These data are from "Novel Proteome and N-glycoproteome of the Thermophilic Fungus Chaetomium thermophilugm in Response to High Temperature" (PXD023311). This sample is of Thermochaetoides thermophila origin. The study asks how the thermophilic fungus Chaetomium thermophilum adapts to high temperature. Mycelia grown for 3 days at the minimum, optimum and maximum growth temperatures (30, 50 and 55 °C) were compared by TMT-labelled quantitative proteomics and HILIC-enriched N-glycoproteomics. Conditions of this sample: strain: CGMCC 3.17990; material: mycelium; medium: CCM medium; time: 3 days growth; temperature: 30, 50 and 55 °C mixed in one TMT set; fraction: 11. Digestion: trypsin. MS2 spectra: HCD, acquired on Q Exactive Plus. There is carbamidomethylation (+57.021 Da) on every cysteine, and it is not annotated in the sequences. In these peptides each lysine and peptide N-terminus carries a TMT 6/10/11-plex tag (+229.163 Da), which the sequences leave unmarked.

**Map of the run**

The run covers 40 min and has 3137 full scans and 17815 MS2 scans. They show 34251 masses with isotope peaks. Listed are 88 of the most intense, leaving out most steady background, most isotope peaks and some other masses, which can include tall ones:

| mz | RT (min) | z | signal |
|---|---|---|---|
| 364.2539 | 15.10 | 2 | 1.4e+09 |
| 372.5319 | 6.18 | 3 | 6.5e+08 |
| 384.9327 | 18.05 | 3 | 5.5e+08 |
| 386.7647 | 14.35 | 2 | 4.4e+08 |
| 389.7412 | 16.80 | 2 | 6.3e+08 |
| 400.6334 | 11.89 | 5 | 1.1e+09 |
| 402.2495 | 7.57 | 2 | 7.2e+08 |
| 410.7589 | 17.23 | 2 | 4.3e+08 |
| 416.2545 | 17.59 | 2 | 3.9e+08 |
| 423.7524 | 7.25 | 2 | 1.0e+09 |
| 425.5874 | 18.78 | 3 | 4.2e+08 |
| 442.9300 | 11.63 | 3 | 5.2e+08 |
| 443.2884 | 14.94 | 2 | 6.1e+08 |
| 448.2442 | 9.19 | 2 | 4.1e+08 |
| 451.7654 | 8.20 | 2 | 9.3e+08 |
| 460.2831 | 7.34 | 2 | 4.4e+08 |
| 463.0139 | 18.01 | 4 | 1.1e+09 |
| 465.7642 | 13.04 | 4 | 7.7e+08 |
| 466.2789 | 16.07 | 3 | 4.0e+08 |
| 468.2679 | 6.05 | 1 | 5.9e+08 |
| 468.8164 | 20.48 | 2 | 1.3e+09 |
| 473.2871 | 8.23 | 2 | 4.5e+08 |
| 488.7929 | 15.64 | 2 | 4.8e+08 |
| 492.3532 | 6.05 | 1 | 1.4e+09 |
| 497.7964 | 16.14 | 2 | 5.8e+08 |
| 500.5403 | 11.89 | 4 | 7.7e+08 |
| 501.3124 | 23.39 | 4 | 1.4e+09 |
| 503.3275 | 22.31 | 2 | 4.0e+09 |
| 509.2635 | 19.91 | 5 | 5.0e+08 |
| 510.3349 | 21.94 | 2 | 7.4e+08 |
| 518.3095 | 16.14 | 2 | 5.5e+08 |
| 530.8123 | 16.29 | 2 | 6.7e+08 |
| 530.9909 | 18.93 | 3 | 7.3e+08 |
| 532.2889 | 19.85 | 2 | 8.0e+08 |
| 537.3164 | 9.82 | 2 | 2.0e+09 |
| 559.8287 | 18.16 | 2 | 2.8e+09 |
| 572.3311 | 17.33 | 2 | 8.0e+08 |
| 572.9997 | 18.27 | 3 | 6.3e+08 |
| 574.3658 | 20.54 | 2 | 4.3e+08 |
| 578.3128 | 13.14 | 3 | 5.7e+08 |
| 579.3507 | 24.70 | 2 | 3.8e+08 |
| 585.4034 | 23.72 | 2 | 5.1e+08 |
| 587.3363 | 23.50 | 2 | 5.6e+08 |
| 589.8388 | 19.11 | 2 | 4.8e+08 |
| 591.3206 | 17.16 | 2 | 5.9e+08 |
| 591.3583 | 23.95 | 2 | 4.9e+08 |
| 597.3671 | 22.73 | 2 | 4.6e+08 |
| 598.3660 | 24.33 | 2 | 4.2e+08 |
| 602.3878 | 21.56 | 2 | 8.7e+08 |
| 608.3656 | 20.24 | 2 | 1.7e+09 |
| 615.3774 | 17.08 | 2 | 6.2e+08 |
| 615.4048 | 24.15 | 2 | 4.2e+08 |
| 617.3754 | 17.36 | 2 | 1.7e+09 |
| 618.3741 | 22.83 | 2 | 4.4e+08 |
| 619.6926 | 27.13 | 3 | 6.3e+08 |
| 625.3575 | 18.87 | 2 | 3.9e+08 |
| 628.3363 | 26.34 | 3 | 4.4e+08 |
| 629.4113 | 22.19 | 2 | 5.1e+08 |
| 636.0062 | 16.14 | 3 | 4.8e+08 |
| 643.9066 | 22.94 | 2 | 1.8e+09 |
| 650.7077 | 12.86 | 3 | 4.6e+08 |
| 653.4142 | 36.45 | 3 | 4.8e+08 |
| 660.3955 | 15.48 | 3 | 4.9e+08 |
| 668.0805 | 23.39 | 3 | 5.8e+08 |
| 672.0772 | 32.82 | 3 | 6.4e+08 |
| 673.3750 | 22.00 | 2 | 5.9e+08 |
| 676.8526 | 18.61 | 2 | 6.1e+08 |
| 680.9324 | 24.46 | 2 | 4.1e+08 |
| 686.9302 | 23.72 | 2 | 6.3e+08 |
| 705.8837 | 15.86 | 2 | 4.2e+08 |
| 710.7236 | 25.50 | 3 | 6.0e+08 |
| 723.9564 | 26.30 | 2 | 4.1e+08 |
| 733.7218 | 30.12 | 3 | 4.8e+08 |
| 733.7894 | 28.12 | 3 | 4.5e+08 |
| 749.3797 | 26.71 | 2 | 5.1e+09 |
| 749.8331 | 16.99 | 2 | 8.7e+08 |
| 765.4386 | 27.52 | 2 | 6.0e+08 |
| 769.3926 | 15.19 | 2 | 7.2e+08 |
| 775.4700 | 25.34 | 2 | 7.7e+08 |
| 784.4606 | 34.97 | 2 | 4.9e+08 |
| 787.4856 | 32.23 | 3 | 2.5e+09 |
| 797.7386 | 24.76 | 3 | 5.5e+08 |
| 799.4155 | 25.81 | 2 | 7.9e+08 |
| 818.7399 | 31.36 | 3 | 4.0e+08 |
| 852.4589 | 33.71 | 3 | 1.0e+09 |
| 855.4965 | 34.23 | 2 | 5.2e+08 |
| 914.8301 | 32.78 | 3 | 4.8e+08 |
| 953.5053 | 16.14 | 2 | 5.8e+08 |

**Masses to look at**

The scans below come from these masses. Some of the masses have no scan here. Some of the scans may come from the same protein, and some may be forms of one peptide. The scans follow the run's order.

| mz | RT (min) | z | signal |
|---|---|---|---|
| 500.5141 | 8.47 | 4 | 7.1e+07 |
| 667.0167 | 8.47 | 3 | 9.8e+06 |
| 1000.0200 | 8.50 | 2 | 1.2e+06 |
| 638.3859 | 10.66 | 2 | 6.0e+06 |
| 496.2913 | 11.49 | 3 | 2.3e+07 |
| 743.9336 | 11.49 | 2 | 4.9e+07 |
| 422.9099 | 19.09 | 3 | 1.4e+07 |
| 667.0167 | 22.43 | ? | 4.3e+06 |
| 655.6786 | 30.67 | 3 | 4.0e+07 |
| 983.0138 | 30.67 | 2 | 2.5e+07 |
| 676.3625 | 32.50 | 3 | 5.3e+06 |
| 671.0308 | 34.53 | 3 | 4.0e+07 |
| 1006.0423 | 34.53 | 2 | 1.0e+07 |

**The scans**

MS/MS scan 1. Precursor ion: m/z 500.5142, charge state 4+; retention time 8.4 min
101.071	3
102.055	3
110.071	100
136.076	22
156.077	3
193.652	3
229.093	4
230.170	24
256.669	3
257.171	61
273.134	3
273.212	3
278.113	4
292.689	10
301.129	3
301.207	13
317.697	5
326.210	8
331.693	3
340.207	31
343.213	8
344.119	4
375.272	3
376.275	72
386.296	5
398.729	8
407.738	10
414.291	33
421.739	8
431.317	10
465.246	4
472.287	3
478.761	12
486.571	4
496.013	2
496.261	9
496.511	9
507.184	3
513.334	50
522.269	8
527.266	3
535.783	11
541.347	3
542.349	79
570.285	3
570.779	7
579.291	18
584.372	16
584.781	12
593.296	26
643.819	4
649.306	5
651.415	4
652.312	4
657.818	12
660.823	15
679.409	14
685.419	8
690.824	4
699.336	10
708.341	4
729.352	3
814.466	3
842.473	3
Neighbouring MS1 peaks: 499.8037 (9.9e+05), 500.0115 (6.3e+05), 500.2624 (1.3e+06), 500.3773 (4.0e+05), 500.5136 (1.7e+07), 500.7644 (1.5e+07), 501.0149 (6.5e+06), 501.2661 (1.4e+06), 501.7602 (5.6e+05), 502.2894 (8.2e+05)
Peak identities:
* 110.071 = immonium H
* 542.349 = b3
* 376.275 = y1
* 257.171 = y2^2
* 513.334 = y2
* 414.291 = b2
* 340.207 = b4^2
* 593.296 = b8^2
* 230.170 = tag ion
* 136.076 = immonium Y
* 579.291 = y8^2
* 584.372 = y3
* 660.823 = y9^2
* 679.409 = b4
* 301.207 = b1
* 657.818 = b9^2
* 584.781 = b8-NH3^2
* 478.761 = b6^2
* 535.783 = b7^2
* 292.689 = y3^2
* 407.738 = y5^2
* 699.336 = b10-H2O^2
* 496.261 = precursor-NH3^4
* 496.511 = precursor-NH3^4 iso1
* 522.269 = y7^2
* 685.419 = y4
* 421.739 = b5^2
* 398.729 = y5-H2O^2
* 343.213 = y4^2
* 570.779 = y8-NH3^2
* 386.296 = a2
* 649.306 = b9-NH3^2
* 465.246 = y6^2
* 486.571 = y10^3
* 229.093 = NN internal
* 278.113 = YN internal
* 344.119 = NND internal
* 708.341 = b10^2
* 651.415 = a4
* 652.312 = y9-NH3^2
* 729.352 = y10^2
* 527.266 = b7-NH3^2
* 273.134 = HY-CO internal
* 102.055 = immonium E
* 814.466 = y5
* 331.693 = b4-NH3^2
* 273.212 = a1
* 842.473 = b5
* 507.184 = YNND internal
* 301.129 = HY internal
* 101.071 = immonium Q
* 570.285 = y8-H2O^2
* 496.013 = precursor-H2O^4
Rank 1: AIQHYNNDETAHK
Confidence in the match: almost certain, 99%
From: 2-oxoglutarate dehydrogenase, mitochondrial (CTHT_0001270, G0RZ09, Chaetomium thermophilum)

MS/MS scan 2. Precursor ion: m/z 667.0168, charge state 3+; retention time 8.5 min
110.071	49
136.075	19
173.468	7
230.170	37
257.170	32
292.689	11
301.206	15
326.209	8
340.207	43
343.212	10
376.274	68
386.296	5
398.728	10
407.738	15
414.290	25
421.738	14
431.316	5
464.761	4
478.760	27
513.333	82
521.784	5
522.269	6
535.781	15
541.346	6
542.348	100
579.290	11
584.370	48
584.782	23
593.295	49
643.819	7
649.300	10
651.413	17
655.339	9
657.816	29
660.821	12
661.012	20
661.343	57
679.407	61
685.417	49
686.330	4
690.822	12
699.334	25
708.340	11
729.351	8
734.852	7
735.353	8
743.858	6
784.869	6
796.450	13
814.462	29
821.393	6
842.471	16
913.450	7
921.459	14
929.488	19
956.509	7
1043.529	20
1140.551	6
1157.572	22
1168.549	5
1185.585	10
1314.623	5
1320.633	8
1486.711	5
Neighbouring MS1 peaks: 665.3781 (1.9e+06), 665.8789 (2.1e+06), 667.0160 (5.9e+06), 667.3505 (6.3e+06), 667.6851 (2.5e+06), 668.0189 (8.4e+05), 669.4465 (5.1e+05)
The same neutral mass as scan 1, at another charge and at about the same time. Shared peaks include scan 1's y4, y4^2, y5, y5^2, y7^2, y8^2, y9^2 and y10^2.
Peak identities:
* 542.348 = b3
* 513.333 = y2
* 376.274 = y1
* 679.407 = b4
* 661.343 = precursor-NH3^3
* 685.417 = y4
* 593.295 = b8^2
* 110.071 = immonium H
* 584.370 = y3
* 340.207 = b4^2
* 230.170 = tag ion
* 257.170 = y2^2
* 814.462 = y5
* 657.816 = b9^2
* 478.760 = b6^2
* 699.334 = b10-H2O^2
* 414.290 = b2
* 584.782 = b8-NH3^2
* 1157.572 = y8
* 661.012 = precursor-H2O^3
* 1043.529 = y7
* 136.075 = immonium Y
* 929.488 = y6
* 651.413 = a4
* 842.471 = b5
* 407.738 = y5^2
* 535.781 = b7^2
* 301.206 = b1
* 421.738 = b5^2
* 796.450 = y5-H2O
* 660.821 = y9^2
* 579.290 = y8^2
* 292.689 = y3^2
* 708.340 = b10^2
* 1185.585 = b8
* 398.728 = y5-H2O^2
* 343.212 = y4^2
* 649.300 = b9-NH3^2
* 729.351 = y10^2
* 1320.633 = y9
* 735.353 = b11-H2O^2 iso1
* 734.852 = b11-H2O^2
* 956.509 = b6
* 743.858 = b11^2
* 784.869 = y11-NH3^2
* 1140.551 = y8-NH3
* 522.269 = y7^2
* 1314.623 = b9
* 1486.711 = b11
* 1168.549 = b8-NH3
* 386.296 = a2
Rank 1: AIQHYNNDETAHK
Confidence in the match: almost certain, 99%
From: 2-oxoglutarate dehydrogenase, mitochondrial (CTHT_0001270, G0RZ09, Chaetomium thermophilum)

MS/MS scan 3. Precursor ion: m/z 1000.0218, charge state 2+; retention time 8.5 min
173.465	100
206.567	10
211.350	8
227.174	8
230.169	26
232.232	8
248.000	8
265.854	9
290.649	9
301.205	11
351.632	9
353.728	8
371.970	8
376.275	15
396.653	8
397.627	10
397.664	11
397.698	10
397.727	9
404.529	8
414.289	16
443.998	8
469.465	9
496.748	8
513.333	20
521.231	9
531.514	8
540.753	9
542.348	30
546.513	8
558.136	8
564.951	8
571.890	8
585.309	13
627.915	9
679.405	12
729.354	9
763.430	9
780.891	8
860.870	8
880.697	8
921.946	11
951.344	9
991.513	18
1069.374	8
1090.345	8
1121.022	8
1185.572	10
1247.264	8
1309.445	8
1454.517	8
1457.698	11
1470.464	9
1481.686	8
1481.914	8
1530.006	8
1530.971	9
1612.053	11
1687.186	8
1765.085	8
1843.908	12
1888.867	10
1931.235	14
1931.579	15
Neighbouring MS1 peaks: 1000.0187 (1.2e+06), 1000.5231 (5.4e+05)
Same neutral mass as scan 2, at another charge and at about the same time. Recurring here: that scan's b1, b2, b3, b4, b8, y1, y2 and y10^2.
Peak identities:
* 542.348 = b3
* 230.169 = tag ion
* 513.333 = y2
* 991.513 = precursor-NH3^2
* 414.289 = b2
* 376.275 = y1
* 679.405 = b4
* 301.205 = b1
* 1457.698 = y10
* 1185.572 = b8
* 729.354 = y10^2
Rank 1: AIQHYNNDETAHK
Confidence in the match: almost certain, 99%
From: 2-oxoglutarate dehydrogenase, mitochondrial (CTHT_0001270, G0RZ09, Chaetomium thermophilum)

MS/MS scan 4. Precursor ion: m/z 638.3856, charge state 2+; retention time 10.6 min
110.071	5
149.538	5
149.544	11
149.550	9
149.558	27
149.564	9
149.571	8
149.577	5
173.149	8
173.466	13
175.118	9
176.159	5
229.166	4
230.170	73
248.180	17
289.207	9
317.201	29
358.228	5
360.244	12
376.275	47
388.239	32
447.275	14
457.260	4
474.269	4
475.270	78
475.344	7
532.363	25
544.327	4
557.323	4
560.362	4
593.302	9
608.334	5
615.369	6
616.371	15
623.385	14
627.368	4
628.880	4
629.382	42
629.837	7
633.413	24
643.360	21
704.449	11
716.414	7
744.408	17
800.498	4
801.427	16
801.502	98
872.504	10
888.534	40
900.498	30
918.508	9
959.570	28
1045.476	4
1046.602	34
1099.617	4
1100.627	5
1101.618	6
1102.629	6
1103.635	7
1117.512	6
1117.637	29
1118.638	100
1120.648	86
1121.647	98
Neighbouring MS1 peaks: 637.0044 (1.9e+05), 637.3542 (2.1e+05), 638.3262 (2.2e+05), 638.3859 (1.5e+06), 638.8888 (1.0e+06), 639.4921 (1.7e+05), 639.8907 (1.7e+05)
Peak identities:
* 801.502 = y6
* 475.270 = b3
* 230.170 = tag ion
* 376.275 = y1
* 629.382 = precursor-H2O^2
* 888.534 = y7
* 388.239 = b2
* 900.498 = b8
* 317.201 = b1
* 959.570 = y8
* 532.363 = y3
* 633.413 = y4
* 643.360 = b5
* 744.408 = b6
* 801.427 = b7
* 447.275 = a3
* 360.244 = a2
* 704.449 = y5
* 872.504 = a8
* 289.207 = a1
* 475.344 = y2
* 716.414 = a6
* 615.369 = a5
* 457.260 = b3-H2O
Rank 1: SASPATGVK
Confidence in the match: almost certain, 99%
From: 2-oxoglutarate dehydrogenase, mitochondrial (CTHT_0001270, G0RZ09, Chaetomium thermophilum)

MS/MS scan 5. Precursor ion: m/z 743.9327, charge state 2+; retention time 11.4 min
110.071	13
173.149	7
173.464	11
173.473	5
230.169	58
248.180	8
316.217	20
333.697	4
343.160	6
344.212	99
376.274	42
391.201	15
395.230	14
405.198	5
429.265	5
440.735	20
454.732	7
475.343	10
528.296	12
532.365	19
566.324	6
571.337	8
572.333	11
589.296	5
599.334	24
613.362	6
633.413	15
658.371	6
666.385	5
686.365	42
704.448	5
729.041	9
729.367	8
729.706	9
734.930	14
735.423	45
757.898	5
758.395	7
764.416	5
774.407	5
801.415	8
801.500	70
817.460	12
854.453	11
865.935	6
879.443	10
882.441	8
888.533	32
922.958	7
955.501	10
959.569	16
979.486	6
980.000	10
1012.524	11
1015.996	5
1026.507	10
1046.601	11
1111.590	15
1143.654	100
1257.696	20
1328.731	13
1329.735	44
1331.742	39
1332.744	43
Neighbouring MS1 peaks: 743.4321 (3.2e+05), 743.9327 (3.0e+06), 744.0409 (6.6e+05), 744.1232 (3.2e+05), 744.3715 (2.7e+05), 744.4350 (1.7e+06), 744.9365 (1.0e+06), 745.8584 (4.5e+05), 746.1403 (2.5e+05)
Compared with scan 4, the neutral mass is about 211.09 Da heavier. The peaks in common include scan 4's y1, y2, y3, y4, y5, y6, y7 and y8. Moved by the same mass: that scan's b1 to 528.296 (b3 here), b2 to 599.334 (b4 here), b3 to 686.365 (b5 here), b5 to 854.453 (b7 here), b6 to 955.501 (b8 here).
Peak identities:
* 1143.654 = y10
* 344.212 = b1
* 801.500 = y6
* 230.169 = tag ion
* 735.423 = precursor-NH3^2
* 376.274 = y1
* 686.365 = b5
* 888.533 = y7
* 599.334 = b4
* 316.217 = a1
* 532.365 = y3
* 959.569 = y8
* 1111.590 = b10
* 633.413 = y4
* 734.930 = precursor-H2O^2
* 528.296 = b3
* 854.453 = b7
* 572.333 = y10^2
* 1012.524 = b9
* 1046.601 = y9
* 955.501 = b8
* 475.343 = y2
* 571.337 = a4
* 658.371 = a5
* 343.160 = PSAS internal
* 704.448 = y5
Rank 1: NPSASPATGVK
Confidence in the match: almost certain, 99%
From: 2-oxoglutarate dehydrogenase, mitochondrial (CTHT_0001270, G0RZ09, Chaetomium thermophilum)

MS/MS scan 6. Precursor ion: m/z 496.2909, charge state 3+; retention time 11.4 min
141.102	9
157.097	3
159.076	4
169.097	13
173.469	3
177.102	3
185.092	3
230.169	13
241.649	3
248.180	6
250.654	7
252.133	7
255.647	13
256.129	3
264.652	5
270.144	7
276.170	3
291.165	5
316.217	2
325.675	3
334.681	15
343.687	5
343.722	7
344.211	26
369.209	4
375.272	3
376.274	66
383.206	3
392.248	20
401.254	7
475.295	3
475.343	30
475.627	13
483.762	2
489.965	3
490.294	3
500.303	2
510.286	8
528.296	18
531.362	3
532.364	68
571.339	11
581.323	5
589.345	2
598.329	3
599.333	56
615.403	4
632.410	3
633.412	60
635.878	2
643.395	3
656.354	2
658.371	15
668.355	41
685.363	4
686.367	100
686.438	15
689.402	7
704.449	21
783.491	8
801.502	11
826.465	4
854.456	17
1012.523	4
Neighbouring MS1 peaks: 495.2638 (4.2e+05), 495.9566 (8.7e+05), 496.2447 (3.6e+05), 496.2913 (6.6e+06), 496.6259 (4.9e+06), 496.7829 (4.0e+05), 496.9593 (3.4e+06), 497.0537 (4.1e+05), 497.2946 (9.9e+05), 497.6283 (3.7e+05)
The same neutral mass as scan 5, in a different charge state and at about the same time. Shared peaks include scan 5's b7, b9, y1, y2, y3, y4, y5 and y6.
Peak identities:
* 686.367 = b5
* 532.364 = y3
* 376.274 = y1
* 633.412 = y4
* 599.333 = b4
* 668.355 = b5-H2O
* 475.343 = y2
* 344.211 = b1
* 704.449 = y5
* 392.248 = y6-H2O^2
* 528.296 = b3
* 854.456 = b7
* 658.371 = a5
* 686.438 = y5-H2O
* 169.097 = PA internal
* 230.169 = tag ion
* 801.502 = y6
* 571.339 = a4
* 141.102 = PA-CO internal
* 783.491 = y6-H2O
* 510.286 = b3-H2O
* 252.133 = PAT-H2O internal
* 401.254 = y6^2
* 270.144 = PAT internal
* 343.722 = y5-H2O^2
* 581.323 = b4-H2O
* 826.465 = a7
* 1012.523 = b9
* 159.076 = SA internal
* 615.403 = y4-H2O
* 185.092 = PS internal
* 256.129 = PSA internal
* 157.097 = GV internal
* 316.217 = a1
* 500.303 = a3
Rank 1: NPSASPATGVK
Confidence in the match: almost certain, 99%
From: 2-oxoglutarate dehydrogenase, mitochondrial (CTHT_0001270, G0RZ09, Chaetomium thermophilum)

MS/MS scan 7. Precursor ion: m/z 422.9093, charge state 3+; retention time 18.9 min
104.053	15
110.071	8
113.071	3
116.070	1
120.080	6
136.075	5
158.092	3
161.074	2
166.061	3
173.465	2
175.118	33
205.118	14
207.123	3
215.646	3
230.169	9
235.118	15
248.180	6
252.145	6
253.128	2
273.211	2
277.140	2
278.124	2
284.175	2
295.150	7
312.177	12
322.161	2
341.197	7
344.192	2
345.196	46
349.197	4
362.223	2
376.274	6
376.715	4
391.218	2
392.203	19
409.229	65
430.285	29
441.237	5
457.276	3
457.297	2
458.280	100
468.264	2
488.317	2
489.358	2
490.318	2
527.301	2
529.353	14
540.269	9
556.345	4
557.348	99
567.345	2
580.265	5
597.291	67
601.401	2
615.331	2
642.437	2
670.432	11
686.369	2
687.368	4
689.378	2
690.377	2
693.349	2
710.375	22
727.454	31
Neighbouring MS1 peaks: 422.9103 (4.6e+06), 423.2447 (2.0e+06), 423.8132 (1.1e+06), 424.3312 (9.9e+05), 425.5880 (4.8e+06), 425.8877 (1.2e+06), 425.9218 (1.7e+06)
Peak identities:
* 458.280 = b2
* 557.348 = b3
* 597.291 = y5
* 409.229 = y3
* 345.196 = b1
* 175.118 = y1
* 727.454 = b5
* 430.285 = a2
* 710.375 = y6
* 392.203 = y3-NH3
* 235.118 = PH internal
* 104.053 = immonium M
* 529.353 = a3
* 205.118 = y3^2
* 312.177 = y2
* 670.432 = b4
* 230.169 = tag ion
* 540.269 = y4
* 110.071 = immonium H
* 295.150 = y2-NH3
* 580.265 = y5-NH3
* 207.123 = PH-CO internal
* 158.092 = y1-NH3
* 391.218 = y3-H2O
* 642.437 = a4
* 693.349 = y6-NH3
Rank 1: DIVIGMPHR
Confidence in the match: almost certain, 99%
From: 2-oxoglutarate dehydrogenase, mitochondrial (CTHT_0001270, G0RZ09, Chaetomium thermophilum)

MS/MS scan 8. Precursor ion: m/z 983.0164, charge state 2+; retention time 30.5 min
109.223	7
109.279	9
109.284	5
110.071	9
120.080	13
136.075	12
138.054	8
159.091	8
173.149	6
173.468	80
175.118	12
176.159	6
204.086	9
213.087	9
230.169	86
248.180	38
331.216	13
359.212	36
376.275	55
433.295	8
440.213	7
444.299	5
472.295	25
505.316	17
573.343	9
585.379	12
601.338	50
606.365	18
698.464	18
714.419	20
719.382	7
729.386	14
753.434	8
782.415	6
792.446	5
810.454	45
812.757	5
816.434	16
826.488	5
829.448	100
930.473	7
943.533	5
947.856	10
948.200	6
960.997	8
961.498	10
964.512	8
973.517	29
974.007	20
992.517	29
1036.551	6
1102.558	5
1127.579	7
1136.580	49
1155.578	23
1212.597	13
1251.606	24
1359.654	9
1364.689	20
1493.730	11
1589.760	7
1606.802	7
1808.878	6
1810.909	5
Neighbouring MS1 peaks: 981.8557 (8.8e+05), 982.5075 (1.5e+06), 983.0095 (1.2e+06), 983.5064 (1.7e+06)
Peak identities:
* 829.448 = b5
* 230.169 = tag ion
* 376.275 = y1
* 601.338 = b3
* 1136.580 = y7
* 810.454 = y5
* 359.212 = b1
* 973.517 = y6
* 992.517 = b6
* 472.295 = b2
* 1251.606 = y8
* 1155.578 = b7
* 714.419 = b4
* 1364.689 = y9
* 974.007 = precursor-H2O^2
* 606.365 = y3
* 505.316 = y2
* 120.080 = immonium F
* 1212.597 = b8
* 331.216 = a1
* 136.075 = immonium Y
* 1493.730 = y10
* 1359.654 = b9
* 573.343 = a3
* 753.434 = y4
* 964.512 = a6
* 1127.579 = a7
* 1606.802 = y11
* 1589.760 = b11
* 444.299 = a2
* 792.446 = y5-H2O
Rank 1: ELELDYYGFTEK
Confidence in the match: almost certain, 99%
From: 2-oxoglutarate dehydrogenase, mitochondrial (CTHT_0001270, G0RZ09, Chaetomium thermophilum)

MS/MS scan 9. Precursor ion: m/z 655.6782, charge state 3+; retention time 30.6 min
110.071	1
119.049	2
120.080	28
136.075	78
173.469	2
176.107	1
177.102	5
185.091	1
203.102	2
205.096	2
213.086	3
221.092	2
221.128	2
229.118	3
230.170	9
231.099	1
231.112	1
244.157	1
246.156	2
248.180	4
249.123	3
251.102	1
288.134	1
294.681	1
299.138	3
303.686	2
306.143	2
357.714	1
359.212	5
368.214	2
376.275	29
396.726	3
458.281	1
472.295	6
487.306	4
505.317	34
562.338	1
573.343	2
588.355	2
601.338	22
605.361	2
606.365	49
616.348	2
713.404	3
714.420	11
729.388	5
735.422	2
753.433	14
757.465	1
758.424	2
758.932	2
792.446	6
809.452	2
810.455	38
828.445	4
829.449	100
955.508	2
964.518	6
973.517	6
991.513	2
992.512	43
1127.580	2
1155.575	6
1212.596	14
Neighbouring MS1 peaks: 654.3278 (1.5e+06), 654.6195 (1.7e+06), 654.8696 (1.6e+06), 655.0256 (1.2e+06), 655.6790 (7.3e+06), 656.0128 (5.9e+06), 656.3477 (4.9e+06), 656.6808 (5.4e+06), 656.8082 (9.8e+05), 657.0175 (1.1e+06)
The same neutral mass as scan 8, in a different charge state and at about the same time. Recurring here: that scan's b7, b8, y1, y2, y3, y4, y5 and y6.
Peak identities:
* 829.449 = b5
* 136.075 = immonium Y
* 606.365 = y3
* 992.512 = b6
* 810.455 = y5
* 505.317 = y2
* 376.275 = y1
* 120.080 = immonium F
* 601.338 = b3
* 753.433 = y4
* 1212.596 = b8
* 714.420 = b4
* 230.170 = tag ion
* 1155.575 = b7
* 964.518 = a6
* 792.446 = y5-H2O
* 973.517 = y6
* 472.295 = b2
* 177.102 = GF-CO internal
* 359.212 = b1
* 487.306 = y2-H2O
* 396.726 = y5-H2O^2
* 213.086 = TE-H2O internal
* 229.118 = LD internal
* 249.123 = FT internal
* 588.355 = y3-H2O
* 221.092 = YG internal
* 735.422 = y4-H2O
* 221.128 = FT-CO internal
* 303.686 = y3^2
* 306.143 = GFT internal
* 1127.580 = a7
* 203.102 = TE-CO internal
* 205.096 = GF internal
* 573.343 = a3
* 955.508 = y6-H2O
* 368.214 = y4-H2O^2
* 231.099 = TE internal
* 231.112 = FT-H2O internal
* 244.157 = y2-H2O^2
* 288.134 = GFT-H2O internal
* 294.681 = y3-H2O^2
Rank 1: ELELDYYGFTEK
Confidence in the match: almost certain, 99%
From: 2-oxoglutarate dehydrogenase, mitochondrial (CTHT_0001270, G0RZ09, Chaetomium thermophilum)

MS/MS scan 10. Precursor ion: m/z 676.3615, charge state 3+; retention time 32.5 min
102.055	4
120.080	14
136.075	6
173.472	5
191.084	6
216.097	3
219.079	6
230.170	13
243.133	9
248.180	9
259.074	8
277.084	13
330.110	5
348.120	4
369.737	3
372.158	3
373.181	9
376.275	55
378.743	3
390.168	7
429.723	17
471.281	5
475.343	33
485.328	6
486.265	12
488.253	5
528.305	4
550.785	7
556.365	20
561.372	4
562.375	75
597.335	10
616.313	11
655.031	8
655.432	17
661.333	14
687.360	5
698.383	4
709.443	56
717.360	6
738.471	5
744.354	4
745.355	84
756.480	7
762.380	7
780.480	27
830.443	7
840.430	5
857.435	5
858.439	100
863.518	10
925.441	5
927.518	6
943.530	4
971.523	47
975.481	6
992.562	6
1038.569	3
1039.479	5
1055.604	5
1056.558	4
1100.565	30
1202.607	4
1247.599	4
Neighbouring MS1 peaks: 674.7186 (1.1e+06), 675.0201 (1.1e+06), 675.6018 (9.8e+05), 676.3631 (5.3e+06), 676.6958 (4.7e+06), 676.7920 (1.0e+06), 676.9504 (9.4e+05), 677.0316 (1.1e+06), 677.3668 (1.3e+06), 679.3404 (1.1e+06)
Peak identities:
* 858.439 = b5
* 745.355 = b4
* 562.375 = y3
* 709.443 = y4
* 376.275 = y1
* 971.523 = b6
* 475.343 = y2
* 1100.565 = b7
* 780.480 = y5
* 120.080 = immonium F
* 230.170 = tag ion
* 277.084 = EM(ox) internal
* 616.313 = b3
* 863.518 = y6-CH4SO
* 243.133 = EL internal
* 259.074 = EM(ox)-H2O internal
* 655.031 = precursor-CH4SO^3
* 830.443 = a5
* 390.168 = LEM(ox) internal
* 992.562 = y7-CH4SO
* 717.360 = a4
* 927.518 = y6
* 191.084 = M(ox)A-CO internal
* 219.079 = M(ox)A internal
* 330.110 = EM(ox)A-H2O internal
* 488.253 = b2
* 840.430 = b5-H2O
* 348.120 = EM(ox)A internal
* 1247.599 = b8
* 102.055 = immonium E
* 943.530 = a6
* 1056.558 = y7
* 372.158 = LEM(ox)-H2O internal
Rank 1: EEQELLEM(ox)AFSVK
Confidence in the match: almost certain, 99%
From: 2-oxoglutarate dehydrogenase, mitochondrial (CTHT_0001270, G0RZ09, Chaetomium thermophilum)

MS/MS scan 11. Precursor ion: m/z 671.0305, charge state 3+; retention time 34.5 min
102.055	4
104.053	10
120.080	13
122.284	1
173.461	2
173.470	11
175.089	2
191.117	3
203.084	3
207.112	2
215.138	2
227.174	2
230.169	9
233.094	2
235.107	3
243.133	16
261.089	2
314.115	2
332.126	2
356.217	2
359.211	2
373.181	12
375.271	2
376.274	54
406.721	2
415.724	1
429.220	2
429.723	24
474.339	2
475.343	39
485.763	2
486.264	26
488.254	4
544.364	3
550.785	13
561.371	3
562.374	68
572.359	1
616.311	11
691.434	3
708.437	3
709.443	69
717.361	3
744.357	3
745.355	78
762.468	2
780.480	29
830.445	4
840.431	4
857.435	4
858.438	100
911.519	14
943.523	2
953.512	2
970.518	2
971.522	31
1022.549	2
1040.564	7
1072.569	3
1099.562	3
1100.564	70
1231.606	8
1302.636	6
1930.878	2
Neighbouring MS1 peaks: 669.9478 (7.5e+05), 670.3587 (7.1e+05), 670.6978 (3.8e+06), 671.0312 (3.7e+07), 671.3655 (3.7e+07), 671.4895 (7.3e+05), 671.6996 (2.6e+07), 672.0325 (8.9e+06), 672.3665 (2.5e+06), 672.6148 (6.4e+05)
Against scan 10, the neutral mass is about 15.99 Da lighter. Shared peaks include scan 10's b5, b6, b7, y1, y2, y3, y4 and y5. Moved by the same mass: scan 10's b8 to 1231.606, y6 to 911.519, y7 to 1040.564.
Peak identities:
* 858.438 = b5
* 745.355 = b4
* 1100.564 = b7
* 709.443 = y4
* 562.374 = y3
* 376.274 = y1
* 475.343 = y2
* 971.522 = b6
* 780.480 = y5
* 243.133 = EL internal
* 911.519 = y6
* 120.080 = immonium F
* 616.311 = b3
* 104.053 = immonium M
* 230.169 = tag ion
* 1231.606 = b8
* 1040.564 = y7
* 1302.636 = b9
* 830.445 = a5
* 102.055 = immonium E
* 840.431 = b5-H2O
* 488.254 = b2
* 691.434 = y4-H2O
* 203.084 = MA internal
* 717.361 = a4
* 1072.569 = a7
* 235.107 = FS internal
* 544.364 = y3-H2O
* 356.217 = ELL internal
* 227.174 = LL internal
* 261.089 = EM internal
* 207.112 = FS-CO internal
* 233.094 = EM-CO internal
* 359.211 = b1
* 332.126 = EMA internal
* 762.468 = y5-H2O
* 175.089 = MA-CO internal
* 953.512 = b6-H2O
* 943.523 = a6
* 215.138 = EL-CO internal
* 1022.549 = y7-H2O
* 314.115 = EMA-H2O internal
Rank 1: EEQELLEMAFSVK
Confidence in the match: almost certain, 99%
From: 2-oxoglutarate dehydrogenase, mitochondrial (CTHT_0001270, G0RZ09, Chaetomium thermophilum)

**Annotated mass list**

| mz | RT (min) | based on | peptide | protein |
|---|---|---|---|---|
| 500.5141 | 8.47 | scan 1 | AIQHYNNDETAHK | 2-oxoglutarate dehydrogenase, mitochondrial (G0RZ09) |
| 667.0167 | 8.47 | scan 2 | AIQHYNNDETAHK | 2-oxoglutarate dehydrogenase, mitochondrial (G0RZ09) |
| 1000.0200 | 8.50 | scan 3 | AIQHYNNDETAHK | 2-oxoglutarate dehydrogenase, mitochondrial (G0RZ09) |
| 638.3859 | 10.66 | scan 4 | SASPATGVK | 2-oxoglutarate dehydrogenase, mitochondrial (G0RZ09) |
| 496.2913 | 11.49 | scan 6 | NPSASPATGVK | 2-oxoglutarate dehydrogenase, mitochondrial (G0RZ09) |
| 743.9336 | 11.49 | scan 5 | NPSASPATGVK | 2-oxoglutarate dehydrogenase, mitochondrial (G0RZ09) |
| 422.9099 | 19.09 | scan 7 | DIVIGMPHR | 2-oxoglutarate dehydrogenase, mitochondrial (G0RZ09) |
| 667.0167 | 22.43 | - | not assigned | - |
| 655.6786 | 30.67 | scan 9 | ELELDYYGFTEK | 2-oxoglutarate dehydrogenase, mitochondrial (G0RZ09) |
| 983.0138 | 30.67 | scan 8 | ELELDYYGFTEK | 2-oxoglutarate dehydrogenase, mitochondrial (G0RZ09) |
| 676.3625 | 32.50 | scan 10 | EEQELLEM(ox)AFSVK | 2-oxoglutarate dehydrogenase, mitochondrial (G0RZ09) |
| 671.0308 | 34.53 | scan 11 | EEQELLEMAFSVK | 2-oxoglutarate dehydrogenase, mitochondrial (G0RZ09) |
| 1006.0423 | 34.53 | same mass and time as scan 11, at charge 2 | EEQELLEMAFSVK | 2-oxoglutarate dehydrogenase, mitochondrial (G0RZ09) |

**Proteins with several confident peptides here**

- Scans 1, 2, 3, 4, 5, 6, 7, 8, 9, 10 and 11: 6 peptides of 2-oxoglutarate dehydrogenase, mitochondrial (CTHT_0001270, G0RZ09, Chaetomium thermophilum). These scans cover residues 180-191, 318-326, 403-415, 1007-1017 and 1023-1035 of its 1042 residues.